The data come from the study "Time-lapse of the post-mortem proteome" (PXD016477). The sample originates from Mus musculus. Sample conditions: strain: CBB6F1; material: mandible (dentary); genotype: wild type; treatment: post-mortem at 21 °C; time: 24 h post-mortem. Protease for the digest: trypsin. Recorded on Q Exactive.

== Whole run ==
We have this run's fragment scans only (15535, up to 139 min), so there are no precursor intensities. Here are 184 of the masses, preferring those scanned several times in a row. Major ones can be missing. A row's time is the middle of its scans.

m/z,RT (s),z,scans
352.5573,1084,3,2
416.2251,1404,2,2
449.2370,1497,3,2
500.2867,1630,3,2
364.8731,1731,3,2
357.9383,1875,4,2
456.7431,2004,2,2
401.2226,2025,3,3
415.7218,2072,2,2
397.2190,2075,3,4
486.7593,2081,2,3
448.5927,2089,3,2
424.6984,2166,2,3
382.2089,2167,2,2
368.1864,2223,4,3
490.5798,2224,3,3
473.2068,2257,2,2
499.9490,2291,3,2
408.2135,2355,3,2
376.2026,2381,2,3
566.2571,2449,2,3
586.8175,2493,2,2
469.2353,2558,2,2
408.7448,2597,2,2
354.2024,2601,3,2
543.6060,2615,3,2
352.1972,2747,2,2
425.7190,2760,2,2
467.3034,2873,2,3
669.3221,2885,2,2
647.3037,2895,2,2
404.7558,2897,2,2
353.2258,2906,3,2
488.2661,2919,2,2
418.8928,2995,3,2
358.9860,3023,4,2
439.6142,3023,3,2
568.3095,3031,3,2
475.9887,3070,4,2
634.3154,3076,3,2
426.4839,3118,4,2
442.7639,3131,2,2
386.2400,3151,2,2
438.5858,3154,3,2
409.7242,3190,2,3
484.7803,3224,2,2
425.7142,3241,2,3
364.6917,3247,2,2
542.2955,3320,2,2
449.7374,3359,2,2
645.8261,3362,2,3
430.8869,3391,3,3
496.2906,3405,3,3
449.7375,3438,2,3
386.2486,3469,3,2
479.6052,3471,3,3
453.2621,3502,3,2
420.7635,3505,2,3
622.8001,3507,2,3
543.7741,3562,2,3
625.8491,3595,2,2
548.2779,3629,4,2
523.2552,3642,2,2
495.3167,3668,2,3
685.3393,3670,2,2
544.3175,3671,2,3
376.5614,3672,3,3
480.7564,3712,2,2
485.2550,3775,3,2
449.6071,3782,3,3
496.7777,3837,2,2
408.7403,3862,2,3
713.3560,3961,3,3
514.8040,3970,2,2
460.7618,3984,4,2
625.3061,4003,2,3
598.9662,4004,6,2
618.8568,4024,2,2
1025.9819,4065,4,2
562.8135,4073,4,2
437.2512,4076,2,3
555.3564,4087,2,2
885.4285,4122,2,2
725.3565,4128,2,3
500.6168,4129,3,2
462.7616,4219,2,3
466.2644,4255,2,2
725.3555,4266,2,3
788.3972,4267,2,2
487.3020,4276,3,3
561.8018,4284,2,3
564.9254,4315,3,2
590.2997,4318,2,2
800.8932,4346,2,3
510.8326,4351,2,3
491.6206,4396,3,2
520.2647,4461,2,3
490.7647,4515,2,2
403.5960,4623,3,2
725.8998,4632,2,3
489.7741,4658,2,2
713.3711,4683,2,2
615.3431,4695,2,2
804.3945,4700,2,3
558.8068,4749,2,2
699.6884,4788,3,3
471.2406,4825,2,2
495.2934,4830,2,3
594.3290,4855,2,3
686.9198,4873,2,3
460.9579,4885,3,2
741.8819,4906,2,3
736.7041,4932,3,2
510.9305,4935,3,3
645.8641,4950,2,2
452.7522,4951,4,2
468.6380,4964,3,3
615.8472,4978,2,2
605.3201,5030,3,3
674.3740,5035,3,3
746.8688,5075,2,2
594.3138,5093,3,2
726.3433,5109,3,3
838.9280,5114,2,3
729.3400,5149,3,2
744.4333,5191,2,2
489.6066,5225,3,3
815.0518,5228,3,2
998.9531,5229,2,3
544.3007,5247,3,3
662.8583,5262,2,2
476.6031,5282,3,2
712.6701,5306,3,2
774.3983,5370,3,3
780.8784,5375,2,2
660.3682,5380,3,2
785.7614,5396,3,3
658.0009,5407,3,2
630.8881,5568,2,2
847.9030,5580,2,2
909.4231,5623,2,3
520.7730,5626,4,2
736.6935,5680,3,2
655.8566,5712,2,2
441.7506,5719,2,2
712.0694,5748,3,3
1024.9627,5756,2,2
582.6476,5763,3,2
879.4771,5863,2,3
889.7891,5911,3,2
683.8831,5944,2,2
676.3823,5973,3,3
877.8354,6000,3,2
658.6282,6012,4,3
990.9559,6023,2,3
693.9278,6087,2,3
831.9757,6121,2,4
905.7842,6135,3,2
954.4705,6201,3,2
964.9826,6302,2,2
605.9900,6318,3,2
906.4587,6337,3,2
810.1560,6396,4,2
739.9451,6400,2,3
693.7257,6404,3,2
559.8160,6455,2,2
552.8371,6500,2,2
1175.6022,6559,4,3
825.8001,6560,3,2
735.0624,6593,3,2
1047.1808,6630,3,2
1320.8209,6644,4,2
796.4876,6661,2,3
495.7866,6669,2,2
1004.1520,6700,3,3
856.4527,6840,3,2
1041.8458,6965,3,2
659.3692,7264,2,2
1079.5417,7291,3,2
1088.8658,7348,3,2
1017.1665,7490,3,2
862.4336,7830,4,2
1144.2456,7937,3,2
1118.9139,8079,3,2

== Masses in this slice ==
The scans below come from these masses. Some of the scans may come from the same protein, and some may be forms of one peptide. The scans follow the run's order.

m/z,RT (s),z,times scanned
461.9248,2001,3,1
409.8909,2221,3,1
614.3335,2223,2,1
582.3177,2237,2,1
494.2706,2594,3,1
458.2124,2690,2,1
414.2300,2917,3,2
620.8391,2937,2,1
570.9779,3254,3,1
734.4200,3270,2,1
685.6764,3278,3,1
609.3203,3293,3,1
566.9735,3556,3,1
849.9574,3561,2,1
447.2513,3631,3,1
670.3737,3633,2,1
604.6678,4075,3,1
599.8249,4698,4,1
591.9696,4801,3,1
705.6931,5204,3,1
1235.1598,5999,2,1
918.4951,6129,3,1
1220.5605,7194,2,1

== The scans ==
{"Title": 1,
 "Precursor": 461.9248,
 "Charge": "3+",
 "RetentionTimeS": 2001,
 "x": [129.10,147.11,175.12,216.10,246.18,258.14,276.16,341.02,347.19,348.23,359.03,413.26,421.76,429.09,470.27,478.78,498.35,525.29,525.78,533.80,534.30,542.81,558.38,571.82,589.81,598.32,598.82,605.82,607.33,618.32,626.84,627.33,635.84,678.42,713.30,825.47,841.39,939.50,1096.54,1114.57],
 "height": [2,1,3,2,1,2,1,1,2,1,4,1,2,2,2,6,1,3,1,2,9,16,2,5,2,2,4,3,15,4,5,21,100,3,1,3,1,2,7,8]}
Likeliest peptide: LGEQNFHKVRR
Confidence in the match: firm
Other contenders: nothing close
Identified fragments:
  175.12 y1
  348.23 y5 2+
  421.76 y6 2+
  470.27 y7-NH3 2+
  478.78 y7 2+
  534.30 y8-NH3 2+
  542.81 y8 2+
  558.38 y4
  598.82 y9-NH3 2+
  607.33 y9 2+
  626.84 y10-H2O 2+
  627.33 y10-NH3 2+
  635.84 y10 2+
  678.42 y5-NH3

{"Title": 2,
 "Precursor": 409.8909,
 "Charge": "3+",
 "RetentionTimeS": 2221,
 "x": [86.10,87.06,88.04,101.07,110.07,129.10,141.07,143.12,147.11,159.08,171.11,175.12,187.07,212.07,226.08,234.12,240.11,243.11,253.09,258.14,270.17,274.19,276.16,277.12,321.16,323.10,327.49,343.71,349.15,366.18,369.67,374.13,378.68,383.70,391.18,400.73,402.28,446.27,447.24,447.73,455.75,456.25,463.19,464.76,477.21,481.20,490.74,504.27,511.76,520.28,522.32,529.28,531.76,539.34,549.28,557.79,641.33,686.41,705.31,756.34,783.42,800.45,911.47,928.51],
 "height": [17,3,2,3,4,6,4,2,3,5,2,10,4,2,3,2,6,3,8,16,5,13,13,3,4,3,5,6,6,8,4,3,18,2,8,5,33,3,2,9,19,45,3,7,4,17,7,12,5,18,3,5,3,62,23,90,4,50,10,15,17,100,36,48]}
Relative to scan 1, this peptide measures about 156.10 Da lighter. Shared peaks include that scan's y1. Shifted by that mass, divided by the ion's charge: scan 1's y4 to 402.28 (y3 here), y5 2+ to 270.17 (y4 2+ here), y6 2+ to 343.71 (y5 2+ here), y7 2+ to 400.73 (y6 2+ here), y8 2+ to 464.76 (y7 2+ here).
Likeliest peptide: LGEQNFHKVR
Confidence in the match: firm
Other contenders: nothing close
Identified fragments:
  86.10 imm. L/I
  87.06 imm. N
  101.07 imm. Q
  110.07 imm. H
  143.12 a2
  159.08 int(GE-CO)
  171.11 b2
  175.12 y1
  187.07 int(GE)
  243.11 int(QN)
  270.17 y4 2+
  274.19 y2
  343.71 y5 2+
  400.73 y6 2+
  402.28 y3
  456.25 y7-NH3 2+
  464.76 y7 2+
  520.28 y8-H2O 2+
  522.32 y4-NH3
  529.28 y8 2+
  539.34 y4
  549.28 y9-NH3 2+
  557.79 y9 2+
  686.41 y5
  783.42 y6-NH3
  800.45 y6
  911.47 y7-NH3
  928.51 y7

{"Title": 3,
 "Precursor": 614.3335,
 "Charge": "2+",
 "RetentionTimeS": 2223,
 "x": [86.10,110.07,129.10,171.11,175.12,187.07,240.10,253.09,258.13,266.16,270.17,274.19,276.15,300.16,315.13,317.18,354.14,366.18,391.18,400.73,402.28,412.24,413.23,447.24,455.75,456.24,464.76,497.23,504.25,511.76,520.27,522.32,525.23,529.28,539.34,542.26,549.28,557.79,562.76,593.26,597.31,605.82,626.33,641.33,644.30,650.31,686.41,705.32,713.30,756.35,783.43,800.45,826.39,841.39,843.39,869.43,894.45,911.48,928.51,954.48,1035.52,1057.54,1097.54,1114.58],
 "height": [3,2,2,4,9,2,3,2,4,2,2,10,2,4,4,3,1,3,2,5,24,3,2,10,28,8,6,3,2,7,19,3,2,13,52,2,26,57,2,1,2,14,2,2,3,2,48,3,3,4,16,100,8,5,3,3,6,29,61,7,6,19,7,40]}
The same neutral mass as scan 2, at another charge and at about the same time. Shared peaks include scan 2's y4, y5, y6, y6 2+, y7, y7 2+, y8 2+ and y9 2+.
Likeliest peptide: LGEQNFHKVR
Confidence in the match: firm
Other contenders: nothing close
Identified fragments:
  86.10 imm. L/I
  110.07 imm. H
  171.11 b2
  175.12 y1
  187.07 int(GE)
  266.16 int(HK)
  274.19 y2
  300.16 b3
  315.13 int(GEQ)
  400.73 y6 2+
  402.28 y3
  413.23 int(FHK)
  456.24 y7-NH3 2+
  464.76 y7 2+
  520.27 y8-H2O 2+
  522.32 y4-NH3
  525.23 b5-NH3
  529.28 y8 2+
  539.34 y4
  542.26 b5
  549.28 y9-NH3 2+
  557.79 y9 2+
  605.82 p-NH3 2+
  686.41 y5
  783.43 y6-NH3
  800.45 y6
  826.39 b7
  911.48 y7-NH3
  928.51 y7
  954.48 b8
  1114.58 y9
Likely also present: NNQIDHIDEK, 2+, precursor 613.29. Ions: y2 276.15, y3 391.18, y5 641.33, y6 756.35, y7 869.43

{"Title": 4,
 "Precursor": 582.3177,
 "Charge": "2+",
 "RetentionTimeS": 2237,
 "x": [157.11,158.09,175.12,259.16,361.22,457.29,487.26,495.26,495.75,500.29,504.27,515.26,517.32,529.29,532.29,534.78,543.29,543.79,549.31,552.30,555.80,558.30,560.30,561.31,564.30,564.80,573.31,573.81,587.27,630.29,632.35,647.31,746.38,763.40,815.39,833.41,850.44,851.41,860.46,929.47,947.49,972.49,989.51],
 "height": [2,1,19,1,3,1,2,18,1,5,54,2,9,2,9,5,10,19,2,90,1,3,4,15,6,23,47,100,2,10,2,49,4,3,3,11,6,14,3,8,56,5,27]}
Likeliest peptide: RFVEDVSRR
Confidence in the match: firm
Other contenders: nothing close
Identified fragments:
  157.11 y1-H2O
  158.09 y1-NH3
  175.12 y1
  495.26 b8 2+
  495.75 y8-NH3 2+
  500.29 y4-NH3
  504.27 y8 2+
  515.26 b4-NH3
  517.32 y4
  532.29 b4
  573.31 p-H2O 2+
  573.81 p-NH3 2+
  630.29 b5-NH3
  632.35 y5
  647.31 b5
  746.38 b6
  815.39 b7-H2O
  833.41 b7
  860.46 y7
  972.49 b8-NH3
  989.51 b8

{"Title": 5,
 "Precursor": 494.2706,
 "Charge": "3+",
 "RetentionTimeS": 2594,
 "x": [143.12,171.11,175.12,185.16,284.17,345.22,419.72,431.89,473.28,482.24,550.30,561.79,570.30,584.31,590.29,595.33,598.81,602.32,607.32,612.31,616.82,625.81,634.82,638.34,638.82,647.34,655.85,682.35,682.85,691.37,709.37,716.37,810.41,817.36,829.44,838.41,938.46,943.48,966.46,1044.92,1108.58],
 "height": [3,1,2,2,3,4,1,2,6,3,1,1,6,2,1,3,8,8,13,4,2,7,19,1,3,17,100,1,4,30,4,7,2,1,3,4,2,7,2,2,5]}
Likeliest peptide: VAPNRNLNEQGLR
Confidence in the match: firm
Other contenders: nothing close
Identified fragments:
  143.12 a2
  171.11 b2
  175.12 y1
  345.22 y3
  473.28 y4
  482.24 int(PNRN)
  550.30 y9 2+
  584.31 y5-H2O
  595.33 int(PNRNL)
  598.81 y10-NH3 2+
  602.32 y5
  607.32 y10 2+
  647.34 y11-NH3 2+
  655.85 y11 2+
  682.85 y12-NH3 2+
  691.37 y12 2+
  716.37 y6

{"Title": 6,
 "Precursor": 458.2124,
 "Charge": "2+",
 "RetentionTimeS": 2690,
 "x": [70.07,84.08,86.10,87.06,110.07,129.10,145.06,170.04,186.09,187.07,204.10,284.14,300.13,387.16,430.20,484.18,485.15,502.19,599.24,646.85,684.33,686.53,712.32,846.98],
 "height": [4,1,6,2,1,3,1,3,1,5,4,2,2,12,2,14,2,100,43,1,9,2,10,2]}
Likeliest peptide: RDDDPLNA
Confidence in the match: good
Other contenders: nothing close
Identified fragments:
  70.07 imm. P
  86.10 imm. L/I
  87.06 imm. N
  186.09 y2-H2O
  187.07 y2-NH3
  204.10 y2
  300.13 b5 2+
  387.16 b3
  484.18 b4-H2O
  502.19 b4
  599.24 b5
  684.33 a6
  712.32 b6

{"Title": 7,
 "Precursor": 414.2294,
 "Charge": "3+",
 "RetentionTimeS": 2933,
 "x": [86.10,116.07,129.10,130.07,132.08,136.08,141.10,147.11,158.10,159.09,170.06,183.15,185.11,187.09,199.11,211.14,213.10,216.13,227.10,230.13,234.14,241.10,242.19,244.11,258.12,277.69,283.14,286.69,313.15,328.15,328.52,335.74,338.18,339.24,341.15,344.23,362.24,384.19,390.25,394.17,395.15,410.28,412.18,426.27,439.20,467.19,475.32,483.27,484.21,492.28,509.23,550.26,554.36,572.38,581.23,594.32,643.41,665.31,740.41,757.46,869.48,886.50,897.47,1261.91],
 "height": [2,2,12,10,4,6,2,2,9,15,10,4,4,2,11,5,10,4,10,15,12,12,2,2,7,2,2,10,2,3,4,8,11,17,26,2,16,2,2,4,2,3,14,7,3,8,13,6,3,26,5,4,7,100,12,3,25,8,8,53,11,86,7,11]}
Likeliest peptide: WAPENAPLKSK
Confidence in the match: firm
Other contenders: nothing close
Identified fragments:
  86.10 imm. L/I
  129.10 y1-H2O
  147.11 y1
  159.09 imm. W
  183.15 int(PL-CO)
  199.11 int(PE-CO)
  211.14 int(PL)
  216.13 y2-H2O
  227.10 int(PE)
  230.13 a2
  234.14 y2
  242.19 int(LK)
  258.12 b2
  277.69 y5-H2O 2+
  283.14 int(NAP)
  286.69 y5 2+
  328.52 y9 3+
  339.24 int(PLK)
  341.15 int(PEN)
  344.23 y3-H2O
  362.24 y3
  410.28 int(APLK)
  412.18 int(APEN)
  426.27 int(PLKS)
  475.32 y4
  483.27 y9-H2O 2+
  484.21 b4
  492.28 y9 2+
  509.23 int(PENAP)
  554.36 y5-H2O
  572.38 y5
  581.23 b5-NH3
  643.41 y6
  757.46 y7
  869.48 y8-NH3
  886.50 y8

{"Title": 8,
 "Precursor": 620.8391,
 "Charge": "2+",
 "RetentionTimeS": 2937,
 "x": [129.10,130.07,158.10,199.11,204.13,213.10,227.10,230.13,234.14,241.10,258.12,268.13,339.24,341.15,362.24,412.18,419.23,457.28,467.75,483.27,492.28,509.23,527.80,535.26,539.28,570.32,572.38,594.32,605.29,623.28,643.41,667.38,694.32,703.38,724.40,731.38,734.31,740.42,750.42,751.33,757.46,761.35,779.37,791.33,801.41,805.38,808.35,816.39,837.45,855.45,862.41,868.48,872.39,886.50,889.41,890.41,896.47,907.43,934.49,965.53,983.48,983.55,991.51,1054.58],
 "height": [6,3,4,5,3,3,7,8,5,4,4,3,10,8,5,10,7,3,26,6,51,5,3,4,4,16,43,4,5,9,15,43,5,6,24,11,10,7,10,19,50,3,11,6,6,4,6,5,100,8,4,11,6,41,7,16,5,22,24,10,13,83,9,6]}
Same neutral mass as scan 7, at another charge and at about the same time. The peaks in common include that scan's b2, y2, y3, y5, y6, y7, y8 and y9 2+.
Likeliest peptide: WAPENAPLKSK
Confidence in the match: firm
Other contenders: nothing close
Identified fragments:
  129.10 y1-H2O
  199.11 int(PE-CO)
  227.10 int(PE)
  230.13 a2
  234.14 y2
  258.12 b2
  339.24 int(PLK)
  341.15 int(PEN)
  362.24 y3
  412.18 int(APEN)
  483.27 y9-H2O 2+
  492.28 y9 2+
  527.80 y10 2+
  572.38 y5
  643.41 y6
  757.46 y7
  862.41 b8-NH3
  886.50 y8
  983.55 y9
  1054.58 y10

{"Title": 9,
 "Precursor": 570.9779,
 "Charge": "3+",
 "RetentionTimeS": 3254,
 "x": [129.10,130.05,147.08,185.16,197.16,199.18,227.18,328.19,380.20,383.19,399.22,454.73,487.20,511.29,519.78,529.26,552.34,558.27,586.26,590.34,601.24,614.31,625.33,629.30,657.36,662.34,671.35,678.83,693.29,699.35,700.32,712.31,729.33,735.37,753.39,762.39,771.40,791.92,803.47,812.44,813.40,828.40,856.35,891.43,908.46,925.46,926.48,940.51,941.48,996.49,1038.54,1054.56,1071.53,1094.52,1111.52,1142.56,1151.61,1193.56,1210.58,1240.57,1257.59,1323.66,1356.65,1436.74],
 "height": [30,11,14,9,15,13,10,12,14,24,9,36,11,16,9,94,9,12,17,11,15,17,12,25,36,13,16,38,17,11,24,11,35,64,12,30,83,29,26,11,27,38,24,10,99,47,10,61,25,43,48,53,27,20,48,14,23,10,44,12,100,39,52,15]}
Likeliest peptide: KLIVDAYHNKPIGDQ
Confidence in the match: firm
Other contenders: nothing close
Identified fragments:
  130.05 y1-NH3
  147.08 y1
  199.18 int(LI-CO)
  227.18 int(LI)
  328.19 int(IVD)
  380.20 int(HNK)
  383.19 int(PIGD)
  399.22 int(IVDA)
  454.73 y8 2+
  529.26 y5
  552.34 b5-NH3
  629.30 y11 2+
  657.36 y6
  678.83 y12 2+
  735.37 y13 2+
  753.39 y7-H2O
  771.40 y7
  791.92 y14 2+
  803.47 b7
  891.43 y8-NH3
  908.46 y8
  1054.56 b9
  1071.53 y9
  1142.56 y10
  1240.57 y11-NH3
  1257.59 y11
  1356.65 y12

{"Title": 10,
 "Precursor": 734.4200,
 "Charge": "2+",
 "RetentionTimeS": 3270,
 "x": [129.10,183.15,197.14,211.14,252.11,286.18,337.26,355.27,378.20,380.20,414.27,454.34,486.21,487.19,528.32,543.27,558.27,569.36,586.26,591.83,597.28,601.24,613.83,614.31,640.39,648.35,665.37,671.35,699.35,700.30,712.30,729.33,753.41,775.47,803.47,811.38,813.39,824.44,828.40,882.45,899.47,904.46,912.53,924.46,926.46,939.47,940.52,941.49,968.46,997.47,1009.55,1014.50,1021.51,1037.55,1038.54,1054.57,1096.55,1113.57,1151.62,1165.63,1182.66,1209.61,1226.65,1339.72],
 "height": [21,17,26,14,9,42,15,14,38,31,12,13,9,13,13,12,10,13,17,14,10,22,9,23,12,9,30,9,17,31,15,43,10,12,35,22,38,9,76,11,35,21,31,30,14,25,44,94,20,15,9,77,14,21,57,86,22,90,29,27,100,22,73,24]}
Against scan 9, this peptide measures about 243.09 Da lighter. The peaks in common include that scan's b7 and b9. Moved by the same mass: that scan's y5 to 286.18 (y3 here), y6 to 414.27 (y4 here), y7 to 528.32 (y5 here), y8 to 665.37 (y6 here), y10 to 899.47 (y8 here).
Likeliest peptide: KLIVDAYHNKPIG
Confidence in the match: firm
Other contenders: nothing close
Identified fragments:
  183.15 int(PI-CO)
  211.14 int(PI)
  252.11 int(HN)
  286.18 y3
  337.26 b3-H2O
  355.27 b3
  380.20 int(HNK)
  414.27 y4
  454.34 b4
  486.21 int(AYHN)
  487.19 int(DAYH)
  528.32 y5
  543.27 int(YHNK)
  569.36 b5
  591.83 b10 2+
  613.83 y11 2+
  648.35 y6-NH3
  665.37 y6
  775.47 a7
  803.47 b7
  882.45 y8-NH3
  899.47 y8
  912.53 a8
  940.52 b8
  997.47 y9-NH3
  1014.50 y9
  1037.55 b9-NH3
  1054.57 b9
  1113.57 y10
  1165.63 b10-NH3
  1182.66 b10
  1226.65 y11

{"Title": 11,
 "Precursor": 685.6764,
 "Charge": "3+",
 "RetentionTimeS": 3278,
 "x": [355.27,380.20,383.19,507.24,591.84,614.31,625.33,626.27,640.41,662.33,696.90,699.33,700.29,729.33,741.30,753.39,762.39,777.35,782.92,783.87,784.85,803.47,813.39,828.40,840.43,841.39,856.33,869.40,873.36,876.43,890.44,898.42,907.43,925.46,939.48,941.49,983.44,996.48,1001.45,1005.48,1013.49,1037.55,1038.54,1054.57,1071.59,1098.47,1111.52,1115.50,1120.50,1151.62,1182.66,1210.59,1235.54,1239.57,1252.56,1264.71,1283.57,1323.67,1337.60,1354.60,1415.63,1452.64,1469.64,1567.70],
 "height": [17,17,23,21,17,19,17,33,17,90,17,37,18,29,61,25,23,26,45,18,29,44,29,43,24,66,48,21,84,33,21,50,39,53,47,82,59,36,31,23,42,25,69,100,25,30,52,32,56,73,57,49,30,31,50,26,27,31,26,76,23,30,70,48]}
Against scan 9, the neutral mass is about 344.10 Da heavier. The peaks in common include that scan's b7 and b9. Shifted by that mass: that scan's y5 to 873.36 (y8 here), y6 to 1001.45 (y9 here), y7 to 1115.50 (y10 here), y8 to 1252.56 (y11 here), y9 to 1415.63 (y12 here).
Likeliest peptide: KLIVDAYHNKPIGDQDDN
Confidence in the match: firm
Other contenders: nothing close
Identified fragments:
  355.27 b3
  380.20 int(HNK)
  383.19 int(PIGD)
  591.84 b10 2+
  640.41 b6
  696.90 b12 2+
  782.92 b14 2+
  803.47 b7
  856.33 y8-NH3
  873.36 y8
  898.42 y16-H2O 2+
  907.43 y16 2+
  983.44 y9-H2O
  1001.45 y9
  1037.55 b9-NH3
  1054.57 b9
  1098.47 y10-NH3
  1115.50 y10
  1182.66 b10
  1235.54 y11-NH3
  1252.56 y11
  1415.63 y12
  1469.64 y13-NH3

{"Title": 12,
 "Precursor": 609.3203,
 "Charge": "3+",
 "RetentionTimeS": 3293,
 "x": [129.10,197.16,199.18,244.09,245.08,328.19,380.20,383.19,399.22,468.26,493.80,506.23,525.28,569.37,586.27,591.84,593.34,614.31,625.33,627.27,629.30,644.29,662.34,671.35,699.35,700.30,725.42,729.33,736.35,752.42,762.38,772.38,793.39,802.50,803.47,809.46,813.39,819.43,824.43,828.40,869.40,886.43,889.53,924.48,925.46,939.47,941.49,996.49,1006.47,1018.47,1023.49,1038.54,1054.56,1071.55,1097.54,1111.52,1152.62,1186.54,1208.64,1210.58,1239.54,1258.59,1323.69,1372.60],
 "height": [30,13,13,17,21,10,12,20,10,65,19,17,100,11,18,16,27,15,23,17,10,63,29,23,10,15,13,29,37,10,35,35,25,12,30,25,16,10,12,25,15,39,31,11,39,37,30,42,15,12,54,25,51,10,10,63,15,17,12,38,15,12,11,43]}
Against scan 9, this peptide measures about 115.03 Da heavier. The peaks in common include that scan's b7 and b9. Shifted by that mass: that scan's y5 to 644.29 (y6 here), y6 to 772.38 (y7 here), y7 to 886.43 (y8 here), y8 to 1023.49 (y9 here), y9 to 1186.54 (y10 here).
Likeliest peptide: KLIVDAYHNKPIGDQD
Confidence in the match: firm
Other contenders: nothing close
Identified fragments:
  244.09 y2-H2O
  245.08 y2-NH3
  328.19 int(IVD)
  380.20 int(HNK)
  383.19 int(PIGD)
  399.22 int(IVDA)
  569.37 b5
  591.84 b10 2+
  627.27 y6-NH3
  629.30 y11 2+
  644.29 y6
  725.42 b13 2+
  736.35 y13 2+
  772.38 y7
  803.47 b7
  869.40 y8-NH3
  886.43 y8
  1006.47 y9-NH3
  1023.49 y9
  1054.56 b9
  1186.54 y10
  1372.60 y12

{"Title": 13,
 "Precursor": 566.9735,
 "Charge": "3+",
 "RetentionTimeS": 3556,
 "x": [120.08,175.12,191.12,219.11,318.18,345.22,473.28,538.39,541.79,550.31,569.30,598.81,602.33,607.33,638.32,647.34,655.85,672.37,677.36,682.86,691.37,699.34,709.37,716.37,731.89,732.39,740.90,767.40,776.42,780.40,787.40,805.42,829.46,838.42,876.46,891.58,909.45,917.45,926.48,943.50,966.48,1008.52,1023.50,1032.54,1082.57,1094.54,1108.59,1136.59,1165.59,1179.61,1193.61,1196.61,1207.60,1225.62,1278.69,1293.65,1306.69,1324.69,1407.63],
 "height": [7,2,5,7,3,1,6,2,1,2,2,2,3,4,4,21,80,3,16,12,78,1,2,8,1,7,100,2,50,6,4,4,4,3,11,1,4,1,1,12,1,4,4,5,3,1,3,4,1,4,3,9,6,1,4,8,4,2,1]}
Compared with scan 5, this peptide measures about 218.11 Da heavier. Recurring here: that scan's y3, y4, y5, y6, y9 2+, y10 2+, y11 2+ and y12 2+.
Likeliest peptide: FAVAPNRNLNEQGLR
Confidence in the match: firm
Other contenders: nothing close
Identified fragments:
  120.08 imm. F
  175.12 y1
  191.12 a2
  219.11 b2
  318.18 b3
  345.22 y3
  473.28 y4
  541.79 y9-NH3 2+
  550.31 y9 2+
  598.81 y10-NH3 2+
  602.33 y5
  607.33 y10 2+
  647.34 y11-NH3 2+
  655.85 y11 2+
  682.86 y12-NH3 2+
  691.37 y12 2+
  699.34 y6-NH3
  709.37 int(PNRNLN)
  716.37 y6
  731.89 y13-H2O 2+
  732.39 y13-NH3 2+
  740.90 y13 2+
  776.42 y14 2+
  829.46 y7
  943.50 y8
  1082.57 y9-NH3
  1196.61 y10-NH3

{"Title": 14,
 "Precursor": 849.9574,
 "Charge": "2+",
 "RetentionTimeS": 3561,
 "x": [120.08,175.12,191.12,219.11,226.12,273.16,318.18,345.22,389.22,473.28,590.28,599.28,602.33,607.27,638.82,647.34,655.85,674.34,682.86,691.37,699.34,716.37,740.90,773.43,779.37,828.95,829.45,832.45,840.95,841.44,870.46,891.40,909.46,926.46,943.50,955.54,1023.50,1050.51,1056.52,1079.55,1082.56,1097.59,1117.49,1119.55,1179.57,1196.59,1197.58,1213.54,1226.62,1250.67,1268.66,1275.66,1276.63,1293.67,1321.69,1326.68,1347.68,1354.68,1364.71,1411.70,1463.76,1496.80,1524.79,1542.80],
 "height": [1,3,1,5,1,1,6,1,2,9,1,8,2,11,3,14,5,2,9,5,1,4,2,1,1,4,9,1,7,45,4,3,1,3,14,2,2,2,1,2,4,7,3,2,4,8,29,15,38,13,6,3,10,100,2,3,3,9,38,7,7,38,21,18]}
The same neutral mass as scan 13, in a different charge state and at about the same time. The peaks in common include scan 13's y4, y5, y6, y7, y8, y11 2+, y12 2+ and y13 2+.
Likeliest peptide: FAVAPNRNLNEQGLR
Confidence in the match: firm
Other contenders: nothing close
Identified fragments:
  120.08 imm. F
  175.12 y1
  191.12 a2
  219.11 b2
  318.18 b3
  345.22 y3
  389.22 b4
  473.28 y4
  602.33 y5
  647.34 y11-NH3 2+
  655.85 y11 2+
  682.86 y12-NH3 2+
  691.37 y12 2+
  699.34 y6-NH3
  716.37 y6
  740.90 y13 2+
  829.45 y7
  840.95 p-H2O 2+
  841.44 p-NH3 2+
  870.46 b8
  926.46 y8-NH3
  943.50 y8
  1097.59 b10
  1226.62 b11
  1293.67 y11-NH3
  1354.68 b12
  1364.71 y12-NH3
  1411.70 b13
  1496.80 a14
  1524.79 b14

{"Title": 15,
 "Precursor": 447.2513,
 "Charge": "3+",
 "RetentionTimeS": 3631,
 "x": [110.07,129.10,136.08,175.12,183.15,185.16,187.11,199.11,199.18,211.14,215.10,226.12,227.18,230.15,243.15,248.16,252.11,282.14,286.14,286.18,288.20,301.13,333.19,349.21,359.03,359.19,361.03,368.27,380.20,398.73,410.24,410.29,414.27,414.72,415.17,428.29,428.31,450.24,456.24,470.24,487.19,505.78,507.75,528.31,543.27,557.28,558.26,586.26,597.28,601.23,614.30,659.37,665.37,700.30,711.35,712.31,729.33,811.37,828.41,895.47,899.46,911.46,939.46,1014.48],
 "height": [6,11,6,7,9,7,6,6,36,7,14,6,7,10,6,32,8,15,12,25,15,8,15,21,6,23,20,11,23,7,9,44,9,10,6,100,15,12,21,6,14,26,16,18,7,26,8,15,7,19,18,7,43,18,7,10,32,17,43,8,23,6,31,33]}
Compared with scan 10, this peptide measures about 128.09 Da lighter. Shared peaks include scan 10's y3, y4, y5, y6, y8 and y9. Moved by the same mass: scan 10's b3 to 227.18 (b2 here).
Likeliest peptide: LIVDAYHNKPIG
Confidence in the match: firm
Other contenders: nothing close
Identified fragments:
  110.07 imm. H
  136.08 imm. Y
  199.18 a2
  227.18 b2
  286.14 int(VDA)
  286.18 y3
  333.19 y6 2+
  380.20 int(HNK)
  414.27 y4
  414.72 y7 2+
  415.17 int(YHN)
  450.24 y8 2+
  487.19 int(DAYH)
  507.75 y9 2+
  528.31 y5
  543.27 int(YHNK)
  557.28 y10 2+
  665.37 y6
  899.46 y8
  1014.48 y9

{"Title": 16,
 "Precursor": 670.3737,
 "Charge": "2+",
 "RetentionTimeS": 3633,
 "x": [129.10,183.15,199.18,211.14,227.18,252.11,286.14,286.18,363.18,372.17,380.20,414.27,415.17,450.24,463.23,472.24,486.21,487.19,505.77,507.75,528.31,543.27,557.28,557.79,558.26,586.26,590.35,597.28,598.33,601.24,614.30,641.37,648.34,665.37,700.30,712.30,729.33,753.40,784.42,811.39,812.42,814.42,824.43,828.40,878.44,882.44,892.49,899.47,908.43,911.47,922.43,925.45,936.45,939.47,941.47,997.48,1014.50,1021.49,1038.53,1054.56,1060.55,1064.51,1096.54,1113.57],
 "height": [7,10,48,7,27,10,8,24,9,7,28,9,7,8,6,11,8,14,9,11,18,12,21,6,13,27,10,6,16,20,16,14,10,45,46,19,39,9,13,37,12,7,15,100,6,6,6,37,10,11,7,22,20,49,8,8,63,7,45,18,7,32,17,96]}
The same neutral mass as scan 15, at another charge and at about the same time. The peaks in common include scan 15's y4, y5, y6, y8, y8 2+, y9, y9 2+ and y10 2+.
Likeliest peptide: LIVDAYHNKPIG
Confidence in the match: firm
Other contenders: nothing close
Identified fragments:
  199.18 a2
  227.18 b2
  286.14 int(VDA)
  286.18 y3
  372.17 int(AYH)
  380.20 int(HNK)
  414.27 y4
  415.17 int(YHN)
  450.24 y8 2+
  486.21 int(AYHN)
  487.19 int(DAYH)
  507.75 y9 2+
  528.31 y5
  543.27 int(YHNK)
  557.28 y10 2+
  648.34 y6-NH3
  665.37 y6
  812.42 b7
  882.44 y8-NH3
  899.47 y8
  997.48 y9-NH3
  1014.50 y9
  1054.56 b9
  1096.54 y10-NH3
  1113.57 y10

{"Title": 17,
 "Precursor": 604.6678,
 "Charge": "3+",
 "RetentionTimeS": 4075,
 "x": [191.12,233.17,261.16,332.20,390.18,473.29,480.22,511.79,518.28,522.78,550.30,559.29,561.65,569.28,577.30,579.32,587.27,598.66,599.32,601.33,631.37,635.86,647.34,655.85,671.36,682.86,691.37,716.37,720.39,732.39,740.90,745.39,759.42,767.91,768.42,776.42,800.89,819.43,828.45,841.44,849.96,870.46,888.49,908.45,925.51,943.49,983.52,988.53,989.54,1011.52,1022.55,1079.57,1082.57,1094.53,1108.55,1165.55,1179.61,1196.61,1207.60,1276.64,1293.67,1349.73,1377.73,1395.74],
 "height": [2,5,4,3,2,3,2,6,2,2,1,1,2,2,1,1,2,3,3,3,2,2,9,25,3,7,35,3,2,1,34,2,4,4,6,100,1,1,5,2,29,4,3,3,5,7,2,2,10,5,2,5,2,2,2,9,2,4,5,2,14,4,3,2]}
Relative to scan 14, the neutral mass is about 113.08 Da heavier. Shared peaks include scan 14's y4, y6, y8, y11 2+, y12 2+ and y13 2+. Shifted by that mass: scan 14's b2 to 332.20 (b3 here).
Likeliest peptide: LFAVAPNRNLNEQGLR
Confidence in the match: firm
Other contenders: nothing close
Identified fragments:
  233.17 a2
  261.16 b2
  332.20 b3
  473.29 y4
  550.30 y9 2+
  598.66 p-H2O 3+
  647.34 y11-NH3 2+
  655.85 y11 2+
  682.86 y12-NH3 2+
  691.37 y12 2+
  716.37 y6
  732.39 y13-NH3 2+
  740.90 y13 2+
  767.91 y14-NH3 2+
  768.42 y14-NH3 2+ isotope
  776.42 y14 2+
  841.44 y15-NH3 2+
  849.96 y15 2+
  943.49 y8
  1082.57 y9-NH3
  1196.61 y10-NH3
  1293.67 y11-NH3

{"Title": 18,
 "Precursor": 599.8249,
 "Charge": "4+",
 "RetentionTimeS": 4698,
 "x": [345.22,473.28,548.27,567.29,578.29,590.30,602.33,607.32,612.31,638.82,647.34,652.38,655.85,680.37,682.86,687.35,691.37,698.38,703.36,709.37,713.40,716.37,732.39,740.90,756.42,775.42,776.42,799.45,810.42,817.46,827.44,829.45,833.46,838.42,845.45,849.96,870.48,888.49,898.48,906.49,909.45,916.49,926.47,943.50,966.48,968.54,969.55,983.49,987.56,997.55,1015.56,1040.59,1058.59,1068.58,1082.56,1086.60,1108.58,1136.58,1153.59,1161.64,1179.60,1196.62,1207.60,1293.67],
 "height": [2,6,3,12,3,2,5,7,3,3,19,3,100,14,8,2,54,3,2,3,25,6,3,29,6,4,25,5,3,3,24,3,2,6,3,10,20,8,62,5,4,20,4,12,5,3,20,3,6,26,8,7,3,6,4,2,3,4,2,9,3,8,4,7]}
Against scan 17, the neutral mass is about 584.29 Da heavier. Recurring here: that scan's y4, y6, y8, y11 2+, y12 2+, y13 2+, y14 2+ and y15 2+. Moved by the same mass: scan 17's b2 to 845.45 (b7 here), b3 to 916.49 (b8 here).
Likeliest peptide: EEGIRLFAVAPNRNLNEQGLR
Confidence in the match: firm
Other contenders: nothing close
Identified fragments:
  345.22 y3
  473.28 y4
  567.29 b5-H2O
  602.33 y5
  607.32 y10 2+
  647.34 y11-NH3 2+
  655.85 y11 2+
  680.37 b6-H2O
  682.86 y12-NH3 2+
  691.37 y12 2+
  698.38 b6
  709.37 int(PNRNLN)
  713.40 y19 3+
  716.37 y6
  732.39 y13-NH3 2+
  740.90 y13 2+
  756.42 y20 3+
  775.42 b14-H2O 2+
  776.42 y14 2+
  817.46 a7
  827.44 b7-H2O
  829.45 y7
  845.45 b7
  849.96 y15 2+
  888.49 a8
  898.48 b8-H2O
  906.49 y16 2+
  916.49 b8
  926.47 y8-NH3
  943.50 y8
  987.56 a9
  997.55 b9-H2O
  1015.56 b9
  1058.59 a10
  1068.58 b10-H2O
  1082.56 y9-NH3
  1086.60 b10
  1196.62 y10-NH3
  1293.67 y11-NH3

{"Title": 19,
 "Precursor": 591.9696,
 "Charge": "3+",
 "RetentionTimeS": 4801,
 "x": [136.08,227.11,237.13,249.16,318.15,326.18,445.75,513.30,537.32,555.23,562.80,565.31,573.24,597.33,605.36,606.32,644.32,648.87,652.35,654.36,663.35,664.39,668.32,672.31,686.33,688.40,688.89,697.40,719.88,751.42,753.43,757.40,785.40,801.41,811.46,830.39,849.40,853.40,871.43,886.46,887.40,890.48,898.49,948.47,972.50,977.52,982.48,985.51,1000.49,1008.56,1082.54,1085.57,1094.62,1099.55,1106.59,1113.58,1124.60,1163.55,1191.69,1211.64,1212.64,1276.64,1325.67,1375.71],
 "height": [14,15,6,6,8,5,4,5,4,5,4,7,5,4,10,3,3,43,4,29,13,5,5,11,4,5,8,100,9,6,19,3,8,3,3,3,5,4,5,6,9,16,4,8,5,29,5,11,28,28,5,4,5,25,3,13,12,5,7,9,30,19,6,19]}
Likeliest peptide: ATYLNSFSHVGTGIVHA
Confidence in the match: firm
Other contenders: nothing close
Identified fragments:
  136.08 imm. Y
  227.11 y2
  318.15 b3-H2O
  326.18 y3
  445.75 y9 2+
  562.80 y11 2+
  597.33 y6
  606.32 y12 2+
  654.36 y7
  663.35 y13 2+
  668.32 b13 2+
  719.88 y14 2+
  753.43 y8
  801.41 y15 2+
  890.48 y9
  977.52 y10
  1106.59 y11-H2O
  1124.60 y11
  1211.64 y12
  1325.67 y13

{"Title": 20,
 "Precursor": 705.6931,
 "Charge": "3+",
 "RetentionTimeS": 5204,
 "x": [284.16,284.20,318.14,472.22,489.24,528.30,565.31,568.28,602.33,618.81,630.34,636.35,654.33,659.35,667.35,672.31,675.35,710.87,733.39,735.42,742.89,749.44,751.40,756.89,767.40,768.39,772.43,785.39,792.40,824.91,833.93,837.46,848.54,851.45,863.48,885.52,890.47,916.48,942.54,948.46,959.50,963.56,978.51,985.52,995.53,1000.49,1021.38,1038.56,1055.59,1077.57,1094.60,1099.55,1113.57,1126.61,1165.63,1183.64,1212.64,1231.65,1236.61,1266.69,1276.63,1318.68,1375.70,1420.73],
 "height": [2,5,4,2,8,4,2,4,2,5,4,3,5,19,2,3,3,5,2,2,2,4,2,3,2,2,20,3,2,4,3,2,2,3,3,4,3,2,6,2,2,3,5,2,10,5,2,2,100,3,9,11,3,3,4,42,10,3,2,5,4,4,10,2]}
Relative to scan 19, this peptide measures about 341.17 Da heavier. Moved by the same mass: scan 19's y2 to 568.28 (y5 here), y3 to 667.35 (y6 here), y7 to 995.53 (y10 here), y8 to 1094.60 (y11 here), y9 to 1231.65 (y12 here).
Likeliest peptide: ATYLNSFSHVGTGIVHAINN
Confidence in the match: good
Other contenders: nothing close
Identified fragments:
  318.14 b3-H2O
  568.28 y5
  667.35 y6
  733.39 y14 2+
  768.39 y15-NH3 2+
  824.91 y16-H2O 2+
  833.93 y16 2+
  837.46 y8
  890.47 y17 2+
  978.51 y10-NH3
  995.53 y10
  1077.57 y11-NH3
  1094.60 y11
  1231.65 y12
  1318.68 y13

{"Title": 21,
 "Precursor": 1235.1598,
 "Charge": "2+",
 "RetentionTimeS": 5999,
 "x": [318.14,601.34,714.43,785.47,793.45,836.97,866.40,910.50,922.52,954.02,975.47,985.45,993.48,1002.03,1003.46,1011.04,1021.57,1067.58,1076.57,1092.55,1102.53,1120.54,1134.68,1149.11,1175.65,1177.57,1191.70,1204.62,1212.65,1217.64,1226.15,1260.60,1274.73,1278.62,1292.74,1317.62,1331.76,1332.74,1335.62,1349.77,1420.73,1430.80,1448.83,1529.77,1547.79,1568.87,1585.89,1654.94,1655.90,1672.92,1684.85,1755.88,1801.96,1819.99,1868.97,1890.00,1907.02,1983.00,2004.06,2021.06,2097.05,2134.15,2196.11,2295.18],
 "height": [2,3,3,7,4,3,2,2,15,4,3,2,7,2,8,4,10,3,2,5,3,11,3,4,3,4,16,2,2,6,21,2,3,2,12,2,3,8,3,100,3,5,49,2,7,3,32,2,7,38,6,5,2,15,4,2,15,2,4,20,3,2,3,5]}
Against scan 20, the neutral mass is about 354.25 Da heavier. Moved by the same mass: scan 20's y5 to 922.52 (y8 here), y8 to 1191.70 (y11 here), y10 to 1349.77 (y13 here), y11 to 1448.83 (y14 here), y12 to 1585.89 (y15 here).
Likeliest peptide: ATYLNSFSHVGTGIVHAINNVVR
Confidence in the match: firm
Other contenders: nothing close
Identified fragments:
  318.14 b3-H2O
  601.34 y5
  714.43 y6
  785.47 y7
  793.45 y15 2+
  836.97 y16 2+
  866.40 b8-H2O
  910.50 y17 2+
  922.52 y8
  954.02 y18 2+
  1002.03 y19-H2O 2+
  1003.46 b9-H2O
  1011.04 y19 2+
  1067.58 y20 2+
  1092.55 a10
  1102.53 b10-H2O
  1120.54 b10
  1134.68 y10
  1149.11 y21 2+
  1177.57 b11
  1191.70 y11
  1226.15 p-H2O 2+
  1260.60 b12-H2O
  1274.73 y12-H2O
  1278.62 b12
  1292.74 y12
  1317.62 b13-H2O
  1331.76 y13-H2O
  1332.74 y13-NH3
  1335.62 b13
  1349.77 y13
  1448.83 y14
  1529.77 b15-H2O
  1547.79 b15
  1568.87 y15-NH3
  1585.89 y15
  1655.90 y16-NH3
  1672.92 y16
  1684.85 b16
  1755.88 b17
  1819.99 y17
  1868.97 b18
  1890.00 y18-NH3
  1907.02 y18
  1983.00 b19
  2021.06 y19
  2097.05 b20
  2134.15 y20
  2196.11 b21
  2295.18 b22

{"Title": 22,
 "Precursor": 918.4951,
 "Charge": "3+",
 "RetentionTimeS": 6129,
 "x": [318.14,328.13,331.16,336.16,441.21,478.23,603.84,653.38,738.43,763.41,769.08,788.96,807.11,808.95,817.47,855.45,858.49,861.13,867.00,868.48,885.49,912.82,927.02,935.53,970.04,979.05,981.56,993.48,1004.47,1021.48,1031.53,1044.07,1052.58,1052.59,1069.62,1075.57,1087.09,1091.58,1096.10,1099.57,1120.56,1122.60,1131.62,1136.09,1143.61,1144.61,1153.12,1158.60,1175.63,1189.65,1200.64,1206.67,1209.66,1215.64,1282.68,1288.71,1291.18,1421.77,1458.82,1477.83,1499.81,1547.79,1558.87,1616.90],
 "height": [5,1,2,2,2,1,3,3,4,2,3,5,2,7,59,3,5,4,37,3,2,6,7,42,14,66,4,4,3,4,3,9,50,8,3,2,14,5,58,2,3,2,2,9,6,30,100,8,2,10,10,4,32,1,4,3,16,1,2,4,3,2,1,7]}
Relative to scan 21, this peptide measures about 284.16 Da heavier. Shared peaks include that scan's b10 and b15. Moved by the same mass, divided by the ion's charge: that scan's y5 to 885.49 (y8 here), y7 to 1069.62 (y10 here), y8 to 1206.67 (y11 here), y15 2+ to 935.53 (y18 2+ here), y16 2+ to 979.05 (y19 2+ here).
Likeliest peptide: ATYLNSFSHVGTGIVHAINNVVRGAR
Confidence in the match: firm
Other contenders: nothing close
Identified fragments:
  318.14 b3-H2O
  336.16 b3
  478.23 int(YLNS)
  603.84 y11 2+
  653.38 y12 2+
  738.43 y14 2+
  788.96 y15 2+
  808.95 y16-NH3 2+
  817.47 y16 2+
  858.49 y17-NH3 2+
  861.13 y24 3+
  867.00 y17 2+
  868.48 y8-NH3
  885.49 y8
  912.82 p-NH3 3+
  927.02 y18-NH3 2+
  935.53 y18 2+
  970.04 y19-H2O 2+
  979.05 y19 2+
  981.56 y9-NH3
  993.48 a9
  1021.48 b9
  1044.07 y20-NH3 2+
  1052.58 y20 2+
  1052.59 y10-NH3
  1069.62 y10
  1087.09 y21-H2O 2+
  1096.10 y21 2+
  1120.56 b10
  1144.61 y22-NH3 2+
  1153.12 y22 2+
  1189.65 y11-NH3
  1200.64 y23-H2O 2+
  1206.67 y11
  1209.66 y23 2+
  1282.68 y24-NH3 2+
  1288.71 y12-NH3
  1291.18 y24 2+
  1458.82 y14-NH3
  1547.79 b15
  1616.90 y16-NH3

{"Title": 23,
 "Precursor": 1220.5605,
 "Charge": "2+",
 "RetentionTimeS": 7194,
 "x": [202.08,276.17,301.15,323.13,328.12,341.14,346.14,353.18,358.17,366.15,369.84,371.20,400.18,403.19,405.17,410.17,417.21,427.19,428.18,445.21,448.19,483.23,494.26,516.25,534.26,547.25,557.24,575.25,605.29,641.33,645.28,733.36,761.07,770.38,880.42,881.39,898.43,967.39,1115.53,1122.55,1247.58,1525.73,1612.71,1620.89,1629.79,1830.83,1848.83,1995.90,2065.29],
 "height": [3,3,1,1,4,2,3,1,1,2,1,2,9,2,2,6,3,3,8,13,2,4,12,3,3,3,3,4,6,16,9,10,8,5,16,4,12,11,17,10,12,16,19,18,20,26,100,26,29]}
Likeliest peptide: GSSNVFSM[Oxidation]FEQAQIQEFKEAF
Confidence in the match: good
Other contenders: nothing close
Identified fragments:
  202.08 int(SN)
  276.17 int(FK)
  301.15 int(SNV)
  328.12 b4-H2O
  346.14 b4
  417.21 a5
  427.19 b5-H2O
  428.18 b5-NH3
  445.21 b5
  494.26 y4
  575.25 b6-NH3
  641.33 y5
  770.38 y6
  880.42 y7-H2O
  898.43 y7
  1122.55 y9-NH3
  1830.83 y15-H2O
  1848.83 y15
  1995.90 y16

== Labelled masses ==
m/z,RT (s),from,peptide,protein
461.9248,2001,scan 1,LGEQNFHKVRR,Col6a2
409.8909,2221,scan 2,LGEQNFHKVR,Col6a2
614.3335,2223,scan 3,LGEQNFHKVR,Col6a2
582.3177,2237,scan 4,RFVEDVSRR,Col6a2
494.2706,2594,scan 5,VAPNRNLNEQGLR,Col6a2
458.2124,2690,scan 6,RDDDPLNA,Col6a2
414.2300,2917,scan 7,WAPENAPLKSK,Cfl1
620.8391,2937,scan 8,WAPENAPLKSK,Cfl1
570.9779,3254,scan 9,KLIVDAYHNKPIGDQ,Dmp1
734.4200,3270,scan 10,KLIVDAYHNKPIG,Dmp1
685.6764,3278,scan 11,KLIVDAYHNKPIGDQDDN,Dmp1
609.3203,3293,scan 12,KLIVDAYHNKPIGDQD,Dmp1
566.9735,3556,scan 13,FAVAPNRNLNEQGLR,Col6a2
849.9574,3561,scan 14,FAVAPNRNLNEQGLR,Col6a2
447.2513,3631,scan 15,LIVDAYHNKPIG,Dmp1
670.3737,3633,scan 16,LIVDAYHNKPIG,Dmp1
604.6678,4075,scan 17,LFAVAPNRNLNEQGLR,Col6a2
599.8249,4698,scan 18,EEGIRLFAVAPNRNLNEQGLR,Col6a2
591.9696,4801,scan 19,ATYLNSFSHVGTGIVHA,Col6a2
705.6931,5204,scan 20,ATYLNSFSHVGTGIVHAINN,Col6a2
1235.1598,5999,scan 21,ATYLNSFSHVGTGIVHAINNVVR,Col6a2
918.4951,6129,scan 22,ATYLNSFSHVGTGIVHAINNVVRGAR,Col6a2
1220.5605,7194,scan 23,GSSNVFSM[Oxidation]FEQAQIQEFKEAF,Myl7

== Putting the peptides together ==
- Scans 1, 2, 3, 4, 5, 6, 13, 14, 17, 18, 19, 20, 21 and 22: 12 peptides of Collagen alpha-2(VI) chain (Col6a2, Q02788). These scans cover residues 197-217, 859-877, 883-890 and 923-948 of its 1034 residues.
- Scans 9, 10, 11, 12, 15 and 16: 5 peptides of Dentin matrix acidic phosphoprotein 1 (Dmp1, O55188). These scans cover residues 480-497 of its 503 residues.